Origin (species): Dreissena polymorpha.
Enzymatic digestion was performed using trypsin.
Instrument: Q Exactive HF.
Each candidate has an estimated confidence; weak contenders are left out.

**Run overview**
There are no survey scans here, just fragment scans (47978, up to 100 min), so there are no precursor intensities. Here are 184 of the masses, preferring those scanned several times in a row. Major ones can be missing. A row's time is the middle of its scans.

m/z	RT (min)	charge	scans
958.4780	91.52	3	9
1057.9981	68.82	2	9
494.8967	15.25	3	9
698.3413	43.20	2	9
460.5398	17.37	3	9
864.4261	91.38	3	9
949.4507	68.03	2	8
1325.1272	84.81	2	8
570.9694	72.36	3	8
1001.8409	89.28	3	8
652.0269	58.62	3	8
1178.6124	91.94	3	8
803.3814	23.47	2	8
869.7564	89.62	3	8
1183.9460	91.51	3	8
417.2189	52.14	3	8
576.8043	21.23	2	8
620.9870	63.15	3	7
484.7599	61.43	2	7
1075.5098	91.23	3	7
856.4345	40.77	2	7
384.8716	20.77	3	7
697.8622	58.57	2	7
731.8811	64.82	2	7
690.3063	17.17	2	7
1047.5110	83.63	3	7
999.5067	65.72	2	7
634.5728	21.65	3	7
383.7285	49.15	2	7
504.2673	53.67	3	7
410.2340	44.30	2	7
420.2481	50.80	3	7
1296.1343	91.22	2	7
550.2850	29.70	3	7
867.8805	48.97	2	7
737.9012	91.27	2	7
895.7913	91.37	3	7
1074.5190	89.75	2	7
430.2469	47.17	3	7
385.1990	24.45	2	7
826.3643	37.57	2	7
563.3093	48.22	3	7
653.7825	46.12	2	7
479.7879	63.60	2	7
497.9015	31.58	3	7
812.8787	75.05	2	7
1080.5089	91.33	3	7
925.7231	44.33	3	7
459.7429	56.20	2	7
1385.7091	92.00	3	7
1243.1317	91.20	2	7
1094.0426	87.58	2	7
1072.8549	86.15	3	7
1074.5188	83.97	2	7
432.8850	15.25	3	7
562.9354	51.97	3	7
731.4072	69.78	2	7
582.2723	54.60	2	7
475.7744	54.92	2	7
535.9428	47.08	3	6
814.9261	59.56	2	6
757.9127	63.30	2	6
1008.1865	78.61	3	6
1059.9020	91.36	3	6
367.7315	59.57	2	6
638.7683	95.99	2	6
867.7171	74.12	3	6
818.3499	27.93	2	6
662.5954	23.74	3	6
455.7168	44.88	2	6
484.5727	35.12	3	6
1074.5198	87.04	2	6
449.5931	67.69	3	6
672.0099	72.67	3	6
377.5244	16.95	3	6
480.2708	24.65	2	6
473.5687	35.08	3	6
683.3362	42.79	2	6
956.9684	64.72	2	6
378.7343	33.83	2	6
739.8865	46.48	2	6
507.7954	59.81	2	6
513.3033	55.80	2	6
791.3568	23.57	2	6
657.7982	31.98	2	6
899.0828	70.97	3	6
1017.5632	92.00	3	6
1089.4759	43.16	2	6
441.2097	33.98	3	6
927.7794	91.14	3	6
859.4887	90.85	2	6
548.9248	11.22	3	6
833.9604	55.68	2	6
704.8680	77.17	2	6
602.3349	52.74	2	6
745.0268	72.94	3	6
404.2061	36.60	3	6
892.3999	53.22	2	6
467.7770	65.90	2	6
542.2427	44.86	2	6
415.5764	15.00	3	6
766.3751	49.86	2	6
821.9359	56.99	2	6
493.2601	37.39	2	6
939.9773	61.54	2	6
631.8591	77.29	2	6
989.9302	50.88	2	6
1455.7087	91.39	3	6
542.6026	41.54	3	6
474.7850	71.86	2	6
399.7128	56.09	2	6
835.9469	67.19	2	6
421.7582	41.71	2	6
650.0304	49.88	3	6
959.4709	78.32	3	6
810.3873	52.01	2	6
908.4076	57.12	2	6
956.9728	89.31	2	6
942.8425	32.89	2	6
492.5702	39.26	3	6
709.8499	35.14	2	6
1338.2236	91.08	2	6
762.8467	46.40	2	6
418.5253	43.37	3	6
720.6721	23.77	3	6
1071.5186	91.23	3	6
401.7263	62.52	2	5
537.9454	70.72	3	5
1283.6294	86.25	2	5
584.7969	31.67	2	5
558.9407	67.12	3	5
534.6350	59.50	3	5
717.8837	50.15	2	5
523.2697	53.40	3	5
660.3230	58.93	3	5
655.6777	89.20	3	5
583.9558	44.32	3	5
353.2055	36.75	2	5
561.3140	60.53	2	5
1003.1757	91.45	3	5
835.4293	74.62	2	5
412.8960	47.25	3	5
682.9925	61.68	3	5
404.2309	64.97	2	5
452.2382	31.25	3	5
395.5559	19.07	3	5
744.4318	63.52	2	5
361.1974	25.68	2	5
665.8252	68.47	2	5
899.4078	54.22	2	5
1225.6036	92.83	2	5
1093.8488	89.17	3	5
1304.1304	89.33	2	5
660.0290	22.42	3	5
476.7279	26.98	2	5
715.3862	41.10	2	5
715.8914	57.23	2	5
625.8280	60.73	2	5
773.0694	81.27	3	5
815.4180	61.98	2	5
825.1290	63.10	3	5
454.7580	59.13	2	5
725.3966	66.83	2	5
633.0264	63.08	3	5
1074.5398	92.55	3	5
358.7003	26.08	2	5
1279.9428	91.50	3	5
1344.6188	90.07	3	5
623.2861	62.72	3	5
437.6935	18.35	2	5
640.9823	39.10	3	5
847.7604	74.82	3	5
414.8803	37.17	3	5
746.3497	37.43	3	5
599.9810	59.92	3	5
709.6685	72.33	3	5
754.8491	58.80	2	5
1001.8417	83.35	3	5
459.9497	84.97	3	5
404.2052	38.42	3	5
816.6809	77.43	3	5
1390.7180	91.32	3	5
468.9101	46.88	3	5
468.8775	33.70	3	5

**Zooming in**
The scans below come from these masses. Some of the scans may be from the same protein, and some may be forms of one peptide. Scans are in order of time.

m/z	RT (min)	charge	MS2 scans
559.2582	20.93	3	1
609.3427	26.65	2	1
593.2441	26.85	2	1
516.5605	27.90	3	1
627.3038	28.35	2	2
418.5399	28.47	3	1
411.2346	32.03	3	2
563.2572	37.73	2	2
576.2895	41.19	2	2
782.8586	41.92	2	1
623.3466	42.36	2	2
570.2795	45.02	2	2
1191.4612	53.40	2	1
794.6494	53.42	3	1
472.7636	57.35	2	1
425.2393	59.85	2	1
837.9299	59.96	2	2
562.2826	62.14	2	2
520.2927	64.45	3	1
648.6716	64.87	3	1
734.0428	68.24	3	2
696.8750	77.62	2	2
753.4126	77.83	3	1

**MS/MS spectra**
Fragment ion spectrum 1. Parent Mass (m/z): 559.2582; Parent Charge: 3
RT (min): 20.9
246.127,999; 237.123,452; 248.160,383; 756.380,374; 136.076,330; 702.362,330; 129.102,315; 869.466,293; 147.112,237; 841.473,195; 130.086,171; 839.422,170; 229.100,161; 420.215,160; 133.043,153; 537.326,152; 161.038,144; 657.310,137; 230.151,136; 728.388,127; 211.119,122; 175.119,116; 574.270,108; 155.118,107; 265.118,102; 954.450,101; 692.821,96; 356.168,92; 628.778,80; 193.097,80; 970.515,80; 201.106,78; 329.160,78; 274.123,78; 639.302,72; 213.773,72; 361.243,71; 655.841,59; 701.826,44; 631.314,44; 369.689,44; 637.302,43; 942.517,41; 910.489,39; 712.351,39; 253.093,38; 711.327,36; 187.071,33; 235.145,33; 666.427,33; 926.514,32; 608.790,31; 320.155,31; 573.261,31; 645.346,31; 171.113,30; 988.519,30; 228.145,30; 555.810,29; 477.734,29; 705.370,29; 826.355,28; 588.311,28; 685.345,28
Call: C[Carbamidomethyl]IEGYVDHGGNNGRK (very high)
Matched peaks: 246.127 is a2; 136.076 is imm Y; 702.362 is y7; 129.102 is y1-H2O; 147.112 is y1; 130.086 is y1-NH3; 839.422 is y8; 420.215 is y8++; 133.043 is a1; 954.450 is y9; 692.821 is y13-H2O++; 274.123 is b2; 701.826 is y13++; 637.302 is y12++; 608.790 is y11++; 645.346 is y6; 477.734 is y9++; 588.311 is y5; 685.345 is y7-NH3

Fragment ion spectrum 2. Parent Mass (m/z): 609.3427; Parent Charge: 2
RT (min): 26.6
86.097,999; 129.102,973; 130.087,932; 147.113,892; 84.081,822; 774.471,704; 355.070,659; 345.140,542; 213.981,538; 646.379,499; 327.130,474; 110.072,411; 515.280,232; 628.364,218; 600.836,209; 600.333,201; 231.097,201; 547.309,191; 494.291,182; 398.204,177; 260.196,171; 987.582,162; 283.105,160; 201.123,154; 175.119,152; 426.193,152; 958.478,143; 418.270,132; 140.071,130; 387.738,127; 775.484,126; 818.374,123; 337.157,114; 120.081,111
Call: ETNVKVESAIK (low); else ETNVKVESALK (low)
The sequence fits with Ile and with Leu.
Matched peaks (first sequence): 86.097 is imm L/I; 129.102 is y1-H2O; 130.087 is y1-NH3; 147.113 is y1; 84.081 is imm K-NH3; 774.471 is y7; 345.140 is b3; 646.379 is y6; 327.130 is b3-H2O; 628.364 is y6-H2O; 600.836 is precursor-H2O++ isotope; 600.333 is precursor-H2O++; 231.097 is b2; 547.309 is y5; 494.291 is y9++; 260.196 is y2; 987.582 is y9; 426.193 is b4-H2O; 958.478 is b9; 418.270 is y4; 387.738 is y7++

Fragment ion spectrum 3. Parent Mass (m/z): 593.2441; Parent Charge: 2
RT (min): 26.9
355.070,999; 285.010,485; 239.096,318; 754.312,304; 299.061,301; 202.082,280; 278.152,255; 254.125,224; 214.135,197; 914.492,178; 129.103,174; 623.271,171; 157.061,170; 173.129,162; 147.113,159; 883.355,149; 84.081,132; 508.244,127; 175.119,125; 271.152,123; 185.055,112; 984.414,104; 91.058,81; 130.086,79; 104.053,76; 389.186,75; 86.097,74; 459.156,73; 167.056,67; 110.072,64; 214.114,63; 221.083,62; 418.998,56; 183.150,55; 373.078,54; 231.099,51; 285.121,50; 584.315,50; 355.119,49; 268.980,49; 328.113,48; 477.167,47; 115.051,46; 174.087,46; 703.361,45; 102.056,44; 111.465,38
Call: SNTEMDTEMK (very high)
Matched peaks: 754.312 is y6; 202.082 is b2; 278.152 is y2; 129.103 is y1-H2O; 623.271 is y5; 147.113 is y1; 883.355 is y7; 84.081 is imm K-NH3; 508.244 is y4; 185.055 is b2-NH3; 130.086 is y1-NH3; 104.053 is imm M; 389.186 is y3-H2O; 285.121 is b3-H2O; 477.167 is int. TEMD; 174.087 is a2; 102.056 is imm E

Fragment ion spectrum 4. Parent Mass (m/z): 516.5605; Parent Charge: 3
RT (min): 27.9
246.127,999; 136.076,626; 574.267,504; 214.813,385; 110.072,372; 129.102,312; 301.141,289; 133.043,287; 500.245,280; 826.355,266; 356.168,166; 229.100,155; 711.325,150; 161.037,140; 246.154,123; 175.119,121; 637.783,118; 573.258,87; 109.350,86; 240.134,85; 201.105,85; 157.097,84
Against scan 1, this peptide measures about 128.09 Da lighter. Moved by the same mass, divided by the ion's charge: that scan's y7 to 574.267 (y6 here), y8 to 711.325 (y7 here), y8++ to 356.168 (y7++ here), y9 to 826.355 (y8 here), y12++ to 573.258 (y11++ here).
Call: C[Carbamidomethyl]IEGYVDHGGNNGR (high)
Matched peaks: 246.127 is a2; 136.076 is imm Y; 574.267 is y6; 110.072 is imm H; 133.043 is a1; 826.355 is y8; 356.168 is y7++; 711.325 is y7; 175.119 is y1; 637.783 is y12++; 573.258 is y11++

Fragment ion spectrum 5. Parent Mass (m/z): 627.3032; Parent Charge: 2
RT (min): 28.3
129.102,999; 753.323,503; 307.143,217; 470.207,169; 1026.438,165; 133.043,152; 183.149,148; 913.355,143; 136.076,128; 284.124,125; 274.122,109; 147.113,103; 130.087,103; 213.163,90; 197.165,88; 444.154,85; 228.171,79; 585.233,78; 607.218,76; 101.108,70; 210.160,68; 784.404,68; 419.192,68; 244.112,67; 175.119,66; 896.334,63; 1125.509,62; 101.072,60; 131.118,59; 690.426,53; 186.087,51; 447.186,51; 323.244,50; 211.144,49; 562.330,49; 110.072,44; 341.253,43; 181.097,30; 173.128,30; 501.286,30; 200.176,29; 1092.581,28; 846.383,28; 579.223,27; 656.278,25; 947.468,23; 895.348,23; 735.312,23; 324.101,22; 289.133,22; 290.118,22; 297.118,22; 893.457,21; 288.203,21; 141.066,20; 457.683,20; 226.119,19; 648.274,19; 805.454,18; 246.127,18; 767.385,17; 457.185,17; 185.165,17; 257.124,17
Call: KVIC[Carbamidomethyl]PADYC[Carbamidomethyl]K (high); else KVLC[Carbamidomethyl]PADYC[Carbamidomethyl]K (very low)
The sequence fits with Ile and with Leu.
Matched peaks (first sequence): 129.102 is y1-H2O; 753.323 is y6; 307.143 is y2; 470.207 is y3; 1026.438 is y8; 133.043 is imm C(cam); 913.355 is y7; 136.076 is imm Y; 284.124 is int. PAD; 274.122 is int. IC[Carbamidomethyl]; 147.113 is y1; 130.087 is y1-NH3; 444.154 is int. C[Carbamidomethyl]PAD; 228.171 is b2; 585.233 is y4; 607.218 is int. PADYC[Carbamidomethyl]; 101.108 is a1; 210.160 is b2-H2O; 784.404 is b7; 896.334 is y7-NH3; 1125.509 is y9; 447.186 is int. PADY; 323.244 is b3-H2O; 211.144 is b2-NH3; 341.253 is b3; 501.286 is b4; 200.176 is a2; 656.278 is y5; 947.468 is b8; 895.348 is y7-H2O; 735.312 is y6-H2O; 324.101 is int. YC[Carbamidomethyl]; 289.133 is y2-H2O; 290.118 is y2-NH3; 457.683 is y7++ isotope; 246.127 is int. IC[Carbamidomethyl]-CO; 457.185 is y7++

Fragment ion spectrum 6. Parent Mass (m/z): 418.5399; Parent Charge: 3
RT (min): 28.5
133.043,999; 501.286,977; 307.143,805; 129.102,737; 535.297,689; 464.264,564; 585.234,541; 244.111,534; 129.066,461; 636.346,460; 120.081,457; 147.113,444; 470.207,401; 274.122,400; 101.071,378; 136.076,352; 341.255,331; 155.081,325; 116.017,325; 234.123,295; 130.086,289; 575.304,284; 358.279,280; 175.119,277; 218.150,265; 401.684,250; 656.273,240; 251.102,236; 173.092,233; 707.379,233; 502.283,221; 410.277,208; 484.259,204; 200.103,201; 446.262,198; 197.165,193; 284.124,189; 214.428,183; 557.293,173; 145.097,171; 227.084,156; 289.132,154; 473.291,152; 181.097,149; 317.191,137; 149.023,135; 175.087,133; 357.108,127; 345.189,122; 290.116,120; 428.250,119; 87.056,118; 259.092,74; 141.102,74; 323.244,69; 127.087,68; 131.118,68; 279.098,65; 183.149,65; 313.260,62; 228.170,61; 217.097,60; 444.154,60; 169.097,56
The same neutral mass as scan 5, in a different charge state and at about the same time. Recurring here: scan 5's b2, b3, b4, y1, y2, y3, y4 and y5.
Call: KVIC[Carbamidomethyl]PADYC[Carbamidomethyl]K (high); else KVLC[Carbamidomethyl]PADYC[Carbamidomethyl]K (very low)
The sequence fits with Ile and with Leu.
Matched peaks (first sequence): 133.043 is imm C(cam); 501.286 is b4; 307.143 is y2; 129.102 is y1-H2O; 585.234 is y4; 147.113 is y1; 470.207 is y3; 136.076 is imm Y; 341.255 is b3; 130.086 is y1-NH3; 656.273 is y5; 484.259 is b4-NH3; 284.124 is int. PAD; 289.132 is y2-H2O; 473.291 is a4; 290.116 is y2-NH3; 323.244 is b3-H2O; 313.260 is a3; 228.170 is b2; 444.154 is int. C[Carbamidomethyl]PAD
Apparently also in the isolation window: GAATAFAAR/2 at m/z 418.22, with 129.066 is b2; 175.119 is y1; 200.103 is b3; 317.191 is y3; 464.264 is y4; 535.297 is y5; 636.346 is y6; 707.379 is y7

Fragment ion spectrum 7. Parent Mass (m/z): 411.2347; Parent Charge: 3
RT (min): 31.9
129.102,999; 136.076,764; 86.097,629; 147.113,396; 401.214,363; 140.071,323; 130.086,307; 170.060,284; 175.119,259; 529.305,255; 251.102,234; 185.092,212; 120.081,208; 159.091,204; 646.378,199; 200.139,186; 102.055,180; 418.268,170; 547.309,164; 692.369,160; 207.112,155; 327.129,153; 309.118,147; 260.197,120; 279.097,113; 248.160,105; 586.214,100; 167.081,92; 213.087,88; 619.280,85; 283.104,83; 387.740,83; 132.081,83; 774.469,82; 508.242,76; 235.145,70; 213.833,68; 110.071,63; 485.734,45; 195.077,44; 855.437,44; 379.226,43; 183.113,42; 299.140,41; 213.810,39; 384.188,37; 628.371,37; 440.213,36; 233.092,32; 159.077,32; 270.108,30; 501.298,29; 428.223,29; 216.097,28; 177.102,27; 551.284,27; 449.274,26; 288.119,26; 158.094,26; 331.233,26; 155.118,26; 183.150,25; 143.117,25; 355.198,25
Call: ETNIKVESAIK (very high)
Matched peaks: 129.102 is y1-H2O; 86.097 is imm L/I; 147.113 is y1; 130.086 is y1-NH3; 646.378 is y6; 102.055 is a1; 418.268 is y4; 547.309 is y5; 327.129 is b3-H2O; 260.197 is y2; 213.087 is b2-H2O; 387.740 is y7++; 774.469 is y7; 379.226 is y7-NH3++; 628.371 is y6-H2O; 440.213 is b4-H2O; 270.108 is int. ESA-H2O; 501.298 is y9++; 288.119 is int. ESA; 331.233 is y3
Apparently also in the isolation window: VYDYYKPER/3 at m/z 411.54, with 175.119 is y1; 401.214 is y3; 529.305 is y4; 692.369 is y5; 855.437 is y6

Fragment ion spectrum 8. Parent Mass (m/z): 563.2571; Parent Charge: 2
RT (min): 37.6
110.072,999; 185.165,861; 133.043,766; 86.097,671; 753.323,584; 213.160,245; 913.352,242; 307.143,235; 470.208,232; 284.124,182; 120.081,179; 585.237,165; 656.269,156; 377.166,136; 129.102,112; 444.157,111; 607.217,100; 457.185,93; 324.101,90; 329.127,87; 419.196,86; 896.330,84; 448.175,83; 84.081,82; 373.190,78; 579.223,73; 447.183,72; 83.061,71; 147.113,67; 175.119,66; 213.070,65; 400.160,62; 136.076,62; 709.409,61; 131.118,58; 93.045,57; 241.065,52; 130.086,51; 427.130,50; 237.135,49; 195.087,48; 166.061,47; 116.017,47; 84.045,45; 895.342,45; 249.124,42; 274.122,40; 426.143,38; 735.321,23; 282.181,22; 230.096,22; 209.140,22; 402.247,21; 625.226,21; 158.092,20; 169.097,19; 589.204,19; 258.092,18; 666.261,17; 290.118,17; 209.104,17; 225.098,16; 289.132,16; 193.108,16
Against scan 5, the neutral mass is about 128.09 Da lighter. Recurring here: that scan's y1, y2, y3, y4, y5, y6, y7 and y7++. Moved by the same mass: scan 5's b3 to 213.160 (b2 here), b4 to 373.190 (b3 here).
Call: VIC[Carbamidomethyl]PADYC[Carbamidomethyl]K (high); else VLC[Carbamidomethyl]PADYC[Carbamidomethyl]K (very low)
The sequence fits with Ile and with Leu.
Matched peaks (first sequence): 185.165 is a2; 133.043 is imm C(cam); 86.097 is imm L/I; 753.323 is y6; 213.160 is b2; 913.352 is y7; 307.143 is y2; 470.208 is y3; 284.124 is int. PAD; 585.237 is y4; 656.269 is y5; 377.166 is y6++; 129.102 is y1-H2O; 444.157 is int. C[Carbamidomethyl]PAD; 607.217 is int. PADYC[Carbamidomethyl]; 457.185 is y7++; 324.101 is int. YC[Carbamidomethyl]; 329.127 is int. C[Carbamidomethyl]PA; 896.330 is y7-NH3; 448.175 is y7-H2O++; 84.081 is imm K-NH3; 373.190 is b3; 147.113 is y1; 136.076 is imm Y; 130.086 is y1-NH3; 895.342 is y7-H2O; 274.122 is int. IC[Carbamidomethyl]; 230.096 is int. C[Carbamidomethyl]P-CO; 169.097 is int. PA; 258.092 is int. C[Carbamidomethyl]P; 290.118 is y2-NH3; 289.132 is y2-H2O

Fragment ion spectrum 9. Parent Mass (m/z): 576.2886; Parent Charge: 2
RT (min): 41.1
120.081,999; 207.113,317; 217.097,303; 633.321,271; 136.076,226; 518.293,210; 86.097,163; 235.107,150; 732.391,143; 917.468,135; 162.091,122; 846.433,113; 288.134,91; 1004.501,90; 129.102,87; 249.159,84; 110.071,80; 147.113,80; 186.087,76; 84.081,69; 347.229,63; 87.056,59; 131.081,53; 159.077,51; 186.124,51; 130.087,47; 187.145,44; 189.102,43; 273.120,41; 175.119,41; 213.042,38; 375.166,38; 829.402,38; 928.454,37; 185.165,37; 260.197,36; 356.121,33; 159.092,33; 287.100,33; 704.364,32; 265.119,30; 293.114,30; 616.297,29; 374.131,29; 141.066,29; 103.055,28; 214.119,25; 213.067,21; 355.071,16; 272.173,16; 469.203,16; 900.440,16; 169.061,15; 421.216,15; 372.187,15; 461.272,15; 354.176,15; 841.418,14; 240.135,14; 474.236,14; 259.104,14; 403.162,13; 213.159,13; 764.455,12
Call: FSANVDGNSLK (very high)
Matched peaks: 120.081 is imm F; 207.113 is a2; 217.097 is b2-H2O; 633.321 is y6; 518.293 is y5; 86.097 is imm L/I; 235.107 is b2; 732.391 is y7; 917.468 is y9; 846.433 is y8; 288.134 is b3-H2O; 1004.501 is y10; 129.102 is y1-H2O; 147.113 is y1; 186.087 is int. AN; 84.081 is imm K-NH3; 347.229 is y3; 87.056 is imm N; 131.081 is int. SA-CO; 159.077 is int. SA; 186.124 is int. NV-CO; 130.087 is y1-NH3; 273.120 is int. SAN; 829.402 is y8-NH3; 260.197 is y2; 287.100 is int. DGN; 616.297 is y6-NH3; 374.131 is int. DGNS; 141.066 is int. SA-H2O; 214.119 is int. NV; 900.440 is y9-NH3; 372.187 is int. SANV; 461.272 is y4; 259.104 is int. GNS; 403.162 is b4-NH3

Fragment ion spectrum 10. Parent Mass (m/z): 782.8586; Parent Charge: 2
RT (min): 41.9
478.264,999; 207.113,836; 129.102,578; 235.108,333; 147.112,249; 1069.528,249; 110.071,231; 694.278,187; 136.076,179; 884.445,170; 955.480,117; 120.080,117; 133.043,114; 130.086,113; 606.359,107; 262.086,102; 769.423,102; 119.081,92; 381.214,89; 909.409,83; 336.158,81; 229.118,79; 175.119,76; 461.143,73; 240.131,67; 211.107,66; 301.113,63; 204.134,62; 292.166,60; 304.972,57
Call: SFTC[Carbamidomethyl]NADYKPSFK (very high)
Matched peaks: 478.264 is y4; 207.113 is a2; 129.102 is y1-H2O; 235.108 is b2; 147.112 is y1; 1069.528 is y9; 136.076 is imm Y; 884.445 is y7; 955.480 is y8; 120.080 is imm F; 133.043 is imm C(cam); 130.086 is y1-NH3; 606.359 is y5; 262.086 is int. TC[Carbamidomethyl]; 769.423 is y6; 381.214 is y3; 336.158 is b3; 461.143 is int. C[Carbamidomethyl]NAD; 301.113 is int. NAD; 292.166 is int. YK

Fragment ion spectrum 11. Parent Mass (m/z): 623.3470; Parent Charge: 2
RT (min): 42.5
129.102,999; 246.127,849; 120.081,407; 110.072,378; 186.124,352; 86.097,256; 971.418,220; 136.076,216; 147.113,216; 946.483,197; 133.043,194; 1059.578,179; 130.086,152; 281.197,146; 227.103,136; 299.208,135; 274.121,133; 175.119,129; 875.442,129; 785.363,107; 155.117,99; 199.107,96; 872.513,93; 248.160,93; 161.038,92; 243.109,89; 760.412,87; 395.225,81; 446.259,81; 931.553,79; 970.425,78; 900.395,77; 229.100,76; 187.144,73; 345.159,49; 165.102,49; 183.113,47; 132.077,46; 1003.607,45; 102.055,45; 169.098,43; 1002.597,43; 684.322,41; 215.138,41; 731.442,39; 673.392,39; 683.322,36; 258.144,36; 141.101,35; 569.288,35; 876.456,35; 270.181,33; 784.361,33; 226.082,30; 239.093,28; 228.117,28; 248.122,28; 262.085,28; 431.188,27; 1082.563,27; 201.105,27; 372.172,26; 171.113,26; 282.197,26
Call: GKLADSLNGLEK with an M+1 precursor (very high)
Matched peaks: 129.102 is y1-H2O; 186.124 is b2; 86.097 is imm L/I; 147.113 is y1; 946.483 is y9; 1059.578 is y10; 130.086 is y1-NH3; 281.197 is b3-H2O; 299.208 is b3; 875.442 is y8; 760.412 is y7; 446.259 is y4; 102.055 is imm E; 169.098 is b2-NH3; 673.392 is y6; 258.144 is y2-H2O

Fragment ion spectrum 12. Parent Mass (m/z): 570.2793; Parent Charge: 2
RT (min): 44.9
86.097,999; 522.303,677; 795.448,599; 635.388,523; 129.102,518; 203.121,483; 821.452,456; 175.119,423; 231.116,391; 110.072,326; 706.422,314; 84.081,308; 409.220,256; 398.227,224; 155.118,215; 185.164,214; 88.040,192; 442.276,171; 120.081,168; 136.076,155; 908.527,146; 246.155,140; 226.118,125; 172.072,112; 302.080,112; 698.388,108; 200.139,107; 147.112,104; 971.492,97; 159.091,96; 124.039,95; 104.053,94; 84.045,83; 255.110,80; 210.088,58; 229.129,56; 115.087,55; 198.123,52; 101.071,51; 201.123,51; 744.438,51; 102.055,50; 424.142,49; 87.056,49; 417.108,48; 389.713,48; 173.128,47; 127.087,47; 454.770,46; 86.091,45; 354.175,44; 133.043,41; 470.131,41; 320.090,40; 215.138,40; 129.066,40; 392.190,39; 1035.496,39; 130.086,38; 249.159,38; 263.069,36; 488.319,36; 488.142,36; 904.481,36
Call: NGM[Oxidation]DAILYAR (very high)
Matched peaks: 86.097 is imm L/I; 522.303 is y4; 635.388 is y5; 821.452 is y7; 175.119 is y1; 706.422 is y6; 409.220 is y3; 88.040 is imm D; 136.076 is imm Y; 246.155 is y2; 172.072 is b2; 302.080 is b3-NH3; 104.053 is imm M; 255.110 is b3-CH4SO; 229.129 is y2-NH3; 87.056 is a1; 417.108 is b4-NH3; 320.090 is int. GM[Oxidation]D; 392.190 is y3-NH3; 263.069 is int. M[Oxidation]D; 488.142 is b5-NH3

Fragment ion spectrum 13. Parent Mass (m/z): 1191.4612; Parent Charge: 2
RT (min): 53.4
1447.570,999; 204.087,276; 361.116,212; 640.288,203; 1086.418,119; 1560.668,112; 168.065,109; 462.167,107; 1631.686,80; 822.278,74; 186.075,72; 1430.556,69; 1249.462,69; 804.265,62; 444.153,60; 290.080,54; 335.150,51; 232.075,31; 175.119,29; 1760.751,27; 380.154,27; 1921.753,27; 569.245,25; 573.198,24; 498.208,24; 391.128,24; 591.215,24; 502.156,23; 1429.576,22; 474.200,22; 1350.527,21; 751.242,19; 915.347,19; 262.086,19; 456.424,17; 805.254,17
Call: C[Carbamidomethyl]AETC[Carbamidomethyl]EALPTYGNC[Carbamidomethyl]DAAYC[Carbamidomethyl]R (very high)
Matched peaks: 1447.570 is y12; 361.116 is b3; 640.288 is y5; 1086.418 is y9; 1560.668 is y13; 462.167 is b4; 1631.686 is y14; 822.278 is b7; 1430.556 is y12-NH3; 1249.462 is y10; 804.265 is b7-H2O; 444.153 is b4-H2O; 290.080 is int. C[Carbamidomethyl]E; 335.150 is y2; 232.075 is b2; 175.119 is y1; 1760.751 is y15; 569.245 is y4; 498.208 is y3; 391.128 is int. ETC[Carbamidomethyl]; 1429.576 is y12-H2O; 474.200 is int. C[Carbamidomethyl]EAL; 1350.527 is y11; 751.242 is b6; 915.347 is y7; 262.086 is int. TC[Carbamidomethyl]

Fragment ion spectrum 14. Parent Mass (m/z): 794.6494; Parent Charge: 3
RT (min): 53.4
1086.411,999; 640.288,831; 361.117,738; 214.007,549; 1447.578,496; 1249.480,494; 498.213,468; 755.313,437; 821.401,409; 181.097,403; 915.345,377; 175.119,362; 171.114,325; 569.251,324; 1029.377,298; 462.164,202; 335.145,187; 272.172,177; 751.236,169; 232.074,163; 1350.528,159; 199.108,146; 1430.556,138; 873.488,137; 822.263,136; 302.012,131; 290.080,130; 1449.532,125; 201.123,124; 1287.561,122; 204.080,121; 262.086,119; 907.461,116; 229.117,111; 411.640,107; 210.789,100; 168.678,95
The same neutral mass as scan 13, at another charge and at about the same time. The peaks in common include that scan's y3, y4, y5, y7, y9, y10, y11 and y12.
Call: C[Carbamidomethyl]AETC[Carbamidomethyl]EALPTYGNC[Carbamidomethyl]DAAYC[Carbamidomethyl]R (very high)
Matched peaks: 1086.411 is y9; 640.288 is y5; 361.117 is b3; 1447.578 is y12; 1249.480 is y10; 498.213 is y3; 755.313 is y6; 181.097 is int. PT-H2O; 915.345 is y7; 175.119 is y1; 171.114 is int. PT-CO; 569.251 is y4; 1029.377 is y8; 462.164 is b4; 335.145 is y2; 751.236 is b6; 232.074 is b2; 1350.528 is y11; 199.108 is int. PT; 1430.556 is y12-NH3; 822.263 is b7; 290.080 is int. C[Carbamidomethyl]E; 204.080 is a2; 262.086 is int. TC[Carbamidomethyl]

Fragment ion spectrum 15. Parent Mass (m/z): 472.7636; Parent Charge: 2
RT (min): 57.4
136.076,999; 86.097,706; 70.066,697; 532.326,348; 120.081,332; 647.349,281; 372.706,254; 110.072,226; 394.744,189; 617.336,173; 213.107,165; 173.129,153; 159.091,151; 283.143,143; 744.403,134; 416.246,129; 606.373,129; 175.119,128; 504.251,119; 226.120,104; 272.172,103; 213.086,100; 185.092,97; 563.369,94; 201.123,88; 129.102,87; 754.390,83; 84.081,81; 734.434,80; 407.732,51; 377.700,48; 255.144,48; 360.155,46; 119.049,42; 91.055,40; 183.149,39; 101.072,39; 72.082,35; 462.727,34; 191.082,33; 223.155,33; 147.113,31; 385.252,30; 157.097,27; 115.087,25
Call: ISPDFIPR (very high)
Matched peaks: 86.097 is imm L/I; 70.066 is imm P; 532.326 is y4; 120.081 is imm F; 647.349 is y5; 372.706 is y6++; 173.129 is a2; 744.403 is y6; 175.119 is y1; 272.172 is y2; 213.086 is int. PD; 185.092 is int. SP; 201.123 is b2; 255.144 is y2-NH3; 360.155 is int. PDF; 385.252 is y3; 157.097 is int. SP-CO

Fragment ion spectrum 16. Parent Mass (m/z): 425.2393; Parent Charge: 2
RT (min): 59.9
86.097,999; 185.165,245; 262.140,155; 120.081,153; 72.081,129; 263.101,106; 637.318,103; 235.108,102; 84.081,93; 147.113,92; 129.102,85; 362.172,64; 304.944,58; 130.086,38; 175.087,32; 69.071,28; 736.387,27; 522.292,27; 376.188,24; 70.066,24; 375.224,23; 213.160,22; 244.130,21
Call: IVDFLDK (very high)
Matched peaks: 86.097 is imm L/I; 185.165 is a2; 262.140 is y2; 120.081 is imm F; 72.081 is imm V; 263.101 is int. DF; 637.318 is y5; 235.108 is int. DF-CO; 84.081 is imm K-NH3; 147.113 is y1; 129.102 is y1-H2O; 362.172 is int. VDF; 130.086 is y1-NH3; 736.387 is y6; 522.292 is y4; 376.188 is int. DFL; 375.224 is y3; 213.160 is b2; 244.130 is y2-H2O

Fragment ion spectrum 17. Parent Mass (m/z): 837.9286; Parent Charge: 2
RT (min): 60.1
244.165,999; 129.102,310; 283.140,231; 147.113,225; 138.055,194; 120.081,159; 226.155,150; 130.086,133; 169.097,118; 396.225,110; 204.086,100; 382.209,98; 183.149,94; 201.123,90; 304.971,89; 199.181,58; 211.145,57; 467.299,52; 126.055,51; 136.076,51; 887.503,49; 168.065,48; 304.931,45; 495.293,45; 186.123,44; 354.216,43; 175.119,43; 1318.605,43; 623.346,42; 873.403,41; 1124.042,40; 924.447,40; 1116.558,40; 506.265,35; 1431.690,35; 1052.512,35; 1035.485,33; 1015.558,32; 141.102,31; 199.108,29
Call: IPANVQQGM[Oxidation]TLFDPK (very high)
Matched peaks: 244.165 is y2; 129.102 is y1-H2O; 283.140 is int. PAN; 147.113 is y1; 120.081 is imm F; 226.155 is y2-H2O; 130.086 is y1-NH3; 169.097 is int. PA; 396.225 is b4; 382.209 is int. PANV; 183.149 is a2; 211.145 is b2; 467.299 is a5; 495.293 is b5; 623.346 is b6; 924.447 is y8; 506.265 is y4; 1431.690 is b13; 1052.512 is y9; 1035.485 is y9-NH3; 141.102 is int. PA-CO

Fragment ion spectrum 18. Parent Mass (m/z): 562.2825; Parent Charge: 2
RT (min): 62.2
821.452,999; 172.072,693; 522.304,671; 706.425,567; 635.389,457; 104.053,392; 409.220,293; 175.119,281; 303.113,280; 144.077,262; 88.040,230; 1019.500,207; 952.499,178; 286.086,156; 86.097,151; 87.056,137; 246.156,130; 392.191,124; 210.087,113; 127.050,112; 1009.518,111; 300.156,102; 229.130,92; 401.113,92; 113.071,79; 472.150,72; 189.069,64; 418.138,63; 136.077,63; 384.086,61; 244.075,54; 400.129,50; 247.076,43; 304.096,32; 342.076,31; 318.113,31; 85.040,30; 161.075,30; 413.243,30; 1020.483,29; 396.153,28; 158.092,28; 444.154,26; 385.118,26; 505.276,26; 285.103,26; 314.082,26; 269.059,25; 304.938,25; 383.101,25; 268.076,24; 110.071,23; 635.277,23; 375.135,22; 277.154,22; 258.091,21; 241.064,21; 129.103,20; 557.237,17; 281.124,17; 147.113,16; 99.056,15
Relative to scan 12, the neutral mass is about 15.99 Da lighter. The peaks in common include that scan's b2, y1, y2, y3, y4, y5, y6 and y7.
Call: NGMDAILYAR (very high)
Matched peaks: 821.452 is y7; 172.072 is b2; 522.304 is y4; 706.425 is y6; 635.389 is y5; 104.053 is imm M; 409.220 is y3; 175.119 is y1; 303.113 is b3; 144.077 is a2; 88.040 is imm D; 952.499 is y8; 286.086 is b3-NH3; 86.097 is imm L/I; 87.056 is a1; 246.156 is y2; 392.191 is y3-NH3; 1009.518 is y9; 300.156 is int. DAI; 229.130 is y2-NH3; 401.113 is b4-NH3; 472.150 is b5-NH3; 189.069 is int. GM; 418.138 is b4; 136.077 is imm Y; 400.129 is b4-H2O; 247.076 is int. MD; 304.096 is int. GMD; 318.113 is int. MDA; 161.075 is int. GM-CO; 413.243 is int. DAIL; 158.092 is y1-NH3; 505.276 is y4-NH3; 285.103 is b3-H2O; 375.135 is int. GMDA; 277.154 is int. LY

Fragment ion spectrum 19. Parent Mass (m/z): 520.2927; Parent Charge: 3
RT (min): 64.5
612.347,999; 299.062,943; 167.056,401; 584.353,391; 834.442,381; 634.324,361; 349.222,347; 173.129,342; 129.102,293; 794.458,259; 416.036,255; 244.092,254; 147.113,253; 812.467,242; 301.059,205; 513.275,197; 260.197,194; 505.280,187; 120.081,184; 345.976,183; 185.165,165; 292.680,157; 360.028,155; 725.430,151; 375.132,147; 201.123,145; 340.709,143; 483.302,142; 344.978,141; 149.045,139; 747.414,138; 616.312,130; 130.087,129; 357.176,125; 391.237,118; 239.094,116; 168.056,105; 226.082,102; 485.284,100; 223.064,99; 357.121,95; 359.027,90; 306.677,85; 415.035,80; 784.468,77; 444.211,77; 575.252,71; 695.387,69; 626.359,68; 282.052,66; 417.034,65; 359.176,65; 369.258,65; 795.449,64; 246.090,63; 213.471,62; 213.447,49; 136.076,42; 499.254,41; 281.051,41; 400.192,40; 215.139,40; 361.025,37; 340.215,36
Call: VLRNELSIENMLK (very high)
Matched peaks: 612.347 is b5; 584.353 is a5; 834.442 is y7; 634.324 is y5; 129.102 is y1-H2O; 794.458 is b7-H2O; 147.113 is y1; 812.467 is b7; 513.275 is int. LRNE; 260.197 is y2; 505.280 is y4; 185.165 is a2; 725.430 is b6; 375.132 is int. ENM; 483.302 is b4; 747.414 is y6; 616.312 is y5-H2O; 130.087 is y1-NH3; 357.176 is int. NEL; 391.237 is y3; 357.121 is int. ENM-H2O; 306.677 is b5++; 784.468 is a7; 444.211 is int. NELS; 359.176 is int. NML; 369.258 is b3; 400.192 is int. RNE

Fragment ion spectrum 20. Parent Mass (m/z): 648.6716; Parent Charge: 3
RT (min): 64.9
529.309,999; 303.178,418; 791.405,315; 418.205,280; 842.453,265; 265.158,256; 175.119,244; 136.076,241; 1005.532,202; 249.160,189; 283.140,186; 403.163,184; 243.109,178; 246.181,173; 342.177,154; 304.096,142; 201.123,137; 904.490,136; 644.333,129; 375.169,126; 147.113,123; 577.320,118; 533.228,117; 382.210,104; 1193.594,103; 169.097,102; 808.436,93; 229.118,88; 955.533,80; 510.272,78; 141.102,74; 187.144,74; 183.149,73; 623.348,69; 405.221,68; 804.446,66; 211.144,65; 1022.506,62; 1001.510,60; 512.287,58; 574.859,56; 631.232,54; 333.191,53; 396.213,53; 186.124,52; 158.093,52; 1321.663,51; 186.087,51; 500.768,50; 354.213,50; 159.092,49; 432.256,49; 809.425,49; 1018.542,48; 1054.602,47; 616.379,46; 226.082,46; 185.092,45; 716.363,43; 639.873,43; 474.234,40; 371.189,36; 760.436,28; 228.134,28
Relative to scan 17, this peptide measures about 269.15 Da heavier. Recurring here: that scan's b2 and b6. Moved by the same mass: scan 17's y8 to 1193.594 (y10 here), y9 to 1321.663 (y11 here).
Call: IPANVQQGMTLFDPKER (very high)
Matched peaks: 529.309 is y4; 791.405 is y6; 265.158 is y4++; 175.119 is y1; 1005.532 is y8; 283.140 is int. PAN; 342.177 is int. NVQ; 904.490 is y7; 644.333 is y5; 382.210 is int. PANV; 1193.594 is y10; 808.436 is b8; 183.149 is a2; 623.348 is b6; 211.144 is b2; 1022.506 is b10-H2O; 512.287 is y4-NH3; 158.093 is y1-NH3; 1321.663 is y11; 432.256 is y3; 716.363 is y12-H2O++

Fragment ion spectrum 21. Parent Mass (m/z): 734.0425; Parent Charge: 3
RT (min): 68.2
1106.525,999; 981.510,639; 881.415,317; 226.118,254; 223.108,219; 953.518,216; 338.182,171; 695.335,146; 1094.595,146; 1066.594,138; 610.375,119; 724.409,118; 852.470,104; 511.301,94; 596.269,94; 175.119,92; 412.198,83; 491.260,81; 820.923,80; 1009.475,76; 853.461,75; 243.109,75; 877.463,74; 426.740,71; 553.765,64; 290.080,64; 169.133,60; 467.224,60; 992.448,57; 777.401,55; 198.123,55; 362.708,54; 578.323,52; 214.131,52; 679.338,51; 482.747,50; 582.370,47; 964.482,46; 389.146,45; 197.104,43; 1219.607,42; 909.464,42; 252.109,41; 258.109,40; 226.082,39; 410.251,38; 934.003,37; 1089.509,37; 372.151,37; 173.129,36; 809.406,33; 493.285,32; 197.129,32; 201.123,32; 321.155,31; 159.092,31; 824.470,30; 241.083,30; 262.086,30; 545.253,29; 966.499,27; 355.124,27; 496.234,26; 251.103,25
Call: GRPVTVNQEIPQWVEEYR (very high)
Matched peaks: 1106.525 is y8; 981.510 is b9; 881.415 is y6; 226.118 is int. PQ; 953.518 is a9; 338.182 is y2; 695.335 is y5; 1094.595 is b10; 1066.594 is a10; 724.409 is b7; 852.470 is b8; 511.301 is b5; 596.269 is y4; 175.119 is y1; 412.198 is int. PQW; 491.260 is b9++; 1009.475 is y7; 243.109 is int. NQ; 426.740 is b8++; 553.765 is y8++; 169.133 is int. PV-CO; 467.224 is y3; 992.448 is y7-NH3; 198.123 is int. PQ-CO; 362.708 is b7++; 214.131 is b2; 482.747 is b9-NH3++; 964.482 is b9-NH3; 197.104 is b2-NH3; 1219.607 is y9; 258.109 is int. QE; 410.251 is b4; 1089.509 is y8-NH3; 372.151 is int. NQE; 173.129 is int. VT-CO; 493.285 is b5-H2O; 197.129 is int. PV; 201.123 is int. VT; 321.155 is y2-NH3; 159.092 is imm W; 824.470 is a8; 545.253 is y8-NH3++; 496.234 is y7-H2O++

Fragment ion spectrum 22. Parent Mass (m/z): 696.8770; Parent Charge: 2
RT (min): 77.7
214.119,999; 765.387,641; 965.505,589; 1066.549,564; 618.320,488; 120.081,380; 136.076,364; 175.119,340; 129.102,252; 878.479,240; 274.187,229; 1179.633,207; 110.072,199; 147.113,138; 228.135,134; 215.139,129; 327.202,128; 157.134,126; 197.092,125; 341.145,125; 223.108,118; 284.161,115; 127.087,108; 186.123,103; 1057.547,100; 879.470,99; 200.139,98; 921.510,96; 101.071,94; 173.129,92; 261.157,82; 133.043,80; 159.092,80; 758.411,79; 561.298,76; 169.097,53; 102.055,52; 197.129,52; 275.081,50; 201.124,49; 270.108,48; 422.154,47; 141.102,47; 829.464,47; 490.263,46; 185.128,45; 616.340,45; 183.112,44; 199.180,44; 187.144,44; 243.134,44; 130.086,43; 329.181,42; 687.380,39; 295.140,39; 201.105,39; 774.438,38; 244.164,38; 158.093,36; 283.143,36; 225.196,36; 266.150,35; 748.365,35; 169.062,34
Call: VNLTSLFGASEVR (very high)
Matched peaks: 214.119 is b2; 765.387 is y7; 965.505 is y9; 1066.549 is y10; 618.320 is y6; 120.081 is imm F; 175.119 is y1; 878.479 is y8; 274.187 is y2; 1179.633 is y11; 228.135 is int. NL; 215.139 is int. LT; 327.202 is b3; 197.092 is b2-NH3; 186.123 is a2; 200.139 is int. NL-CO; 173.129 is int. SL-CO; 261.157 is int. LF; 758.411 is b7-NH3; 561.298 is y5; 102.055 is imm E; 197.129 is int. LT-H2O; 201.124 is int. SL; 490.263 is y4; 183.112 is int. SL-H2O; 187.144 is int. LT-CO; 329.181 is int. NLT; 158.093 is y1-NH3; 748.365 is y7-NH3

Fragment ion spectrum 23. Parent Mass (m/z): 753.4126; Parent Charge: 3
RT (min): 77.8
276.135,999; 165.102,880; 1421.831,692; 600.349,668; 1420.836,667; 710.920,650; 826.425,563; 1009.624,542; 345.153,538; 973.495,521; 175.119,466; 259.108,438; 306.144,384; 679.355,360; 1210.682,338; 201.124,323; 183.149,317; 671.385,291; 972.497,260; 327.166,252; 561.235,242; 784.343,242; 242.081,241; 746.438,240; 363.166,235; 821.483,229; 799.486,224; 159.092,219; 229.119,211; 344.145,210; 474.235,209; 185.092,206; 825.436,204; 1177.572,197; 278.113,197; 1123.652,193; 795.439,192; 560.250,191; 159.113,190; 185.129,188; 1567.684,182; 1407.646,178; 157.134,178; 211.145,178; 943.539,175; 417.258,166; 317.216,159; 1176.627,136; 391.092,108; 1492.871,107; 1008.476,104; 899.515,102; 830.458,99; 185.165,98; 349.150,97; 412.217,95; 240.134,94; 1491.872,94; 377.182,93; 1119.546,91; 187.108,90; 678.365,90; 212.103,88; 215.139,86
Call: FQSVSAFAPISNPIKAPWGIK (very high)
Matched peaks: 276.135 is b2; 1421.831 is y13 isotope; 600.349 is y5; 1420.836 is y13; 710.920 is y13++; 1009.624 is y9; 345.153 is b3-H2O; 259.108 is b2-NH3; 306.144 is int. SAF; 1210.682 is y11; 671.385 is y6; 746.438 is y14++; 363.166 is b3; 799.486 is y7; 159.092 is imm W; 1123.652 is y10; 159.113 is y3++; 317.216 is y3; 1492.871 is y14 isotope; 412.217 is int. PISN; 1491.872 is y14; 377.182 is int. SAFA

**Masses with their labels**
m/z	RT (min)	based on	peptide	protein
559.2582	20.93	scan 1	C[Carbamidomethyl]IEGYVDHGGNNGRK	Uncharacterized protein (A0A9D4FQK8)
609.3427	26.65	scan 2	ETNVKVESAIK (I or L uncertain)	Uncharacterized protein (A0A9D4JFD3)
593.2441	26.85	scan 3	SNTEMDTEMK	Uncharacterized protein (A0A9D4JFD3)
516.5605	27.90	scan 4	C[Carbamidomethyl]IEGYVDHGGNNGR	Uncharacterized protein (A0A9D4FQK8)
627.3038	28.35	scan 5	KVIC[Carbamidomethyl]PADYC[Carbamidomethyl]K	Uncharacterized protein (A0A9D4FQK8)
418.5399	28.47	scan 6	KVIC[Carbamidomethyl]PADYC[Carbamidomethyl]K	Uncharacterized protein (A0A9D4FQK8)
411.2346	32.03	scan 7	ETNIKVESAIK	a variant or close relative of Uncharacterized protein (A0A9D4JFD3)
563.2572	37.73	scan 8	VIC[Carbamidomethyl]PADYC[Carbamidomethyl]K	Uncharacterized protein (A0A9D4FQK8)
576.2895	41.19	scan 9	FSANVDGNSLK	Uncharacterized protein (A0A9D4FQK8)
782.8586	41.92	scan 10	SFTC[Carbamidomethyl]NADYKPSFK	Uncharacterized protein (A0A9D4FQK8)
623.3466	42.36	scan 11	GKLADSLNGLEK with an M+1 precursor	Uncharacterized protein (A0A9D4JFD3)
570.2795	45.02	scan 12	NGM[Oxidation]DAILYAR	Uncharacterized protein (A0A9D4FQK8)
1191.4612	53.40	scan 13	C[Carbamidomethyl]AETC[Carbamidomethyl]EALPTYGNC[Carbamidomethyl]DAAYC[Carbamidomethyl]R	Uncharacterized protein (A0A9D4FQK8)
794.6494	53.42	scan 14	C[Carbamidomethyl]AETC[Carbamidomethyl]EALPTYGNC[Carbamidomethyl]DAAYC[Carbamidomethyl]R	Uncharacterized protein (A0A9D4FQK8)
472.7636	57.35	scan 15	ISPDFIPR	non-specific serine/threonine protein kinase (A0A9D4MKL8)
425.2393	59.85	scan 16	IVDFLDK	Serine hydroxymethyltransferase (A0A9D4RE75)
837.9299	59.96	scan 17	IPANVQQGM[Oxidation]TLFDPK	Uncharacterized protein (A0A9D4FQK8)
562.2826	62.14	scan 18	NGMDAILYAR	Uncharacterized protein (A0A9D4FQK8)
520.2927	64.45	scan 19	VLRNELSIENMLK	a variant or close relative of Uncharacterized protein (A0A9D4JFD3)
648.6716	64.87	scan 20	IPANVQQGMTLFDPKER	Uncharacterized protein (A0A9D4FQK8)
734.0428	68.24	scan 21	GRPVTVNQEIPQWVEEYR	Uncharacterized protein (A0A9D4FQK8)
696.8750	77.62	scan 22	VNLTSLFGASEVR	non-specific serine/threonine protein kinase (A0A9D4MKL8)
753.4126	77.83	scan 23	FQSVSAFAPISNPIKAPWGIK	S-formylglutathione hydrolase (A0A9D4JJM2)

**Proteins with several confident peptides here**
- Scans 1, 4, 5, 6, 8, 9, 10, 12, 13, 14, 17, 18, 20 and 21: 11 peptides of Uncharacterized protein (DPMN_153806, A0A9D4FQK8). These scans cover residues 27-49, 77-93, 163-172, 258-292, 402-419 and 442-452 of its 486 residues.
- Scans 2, 3, 7, 11 and 19: 5 peptides of Uncharacterized protein (DPMN_138175, A0A9D4JFD3) or of its close relatives.
- Scans 15 and 22: 2 peptides of non-specific serine/threonine protein kinase (DPMN_000993, A0A9D4MKL8). These scans cover residues 1309-1321 and 1999-2006 of its 2639 residues.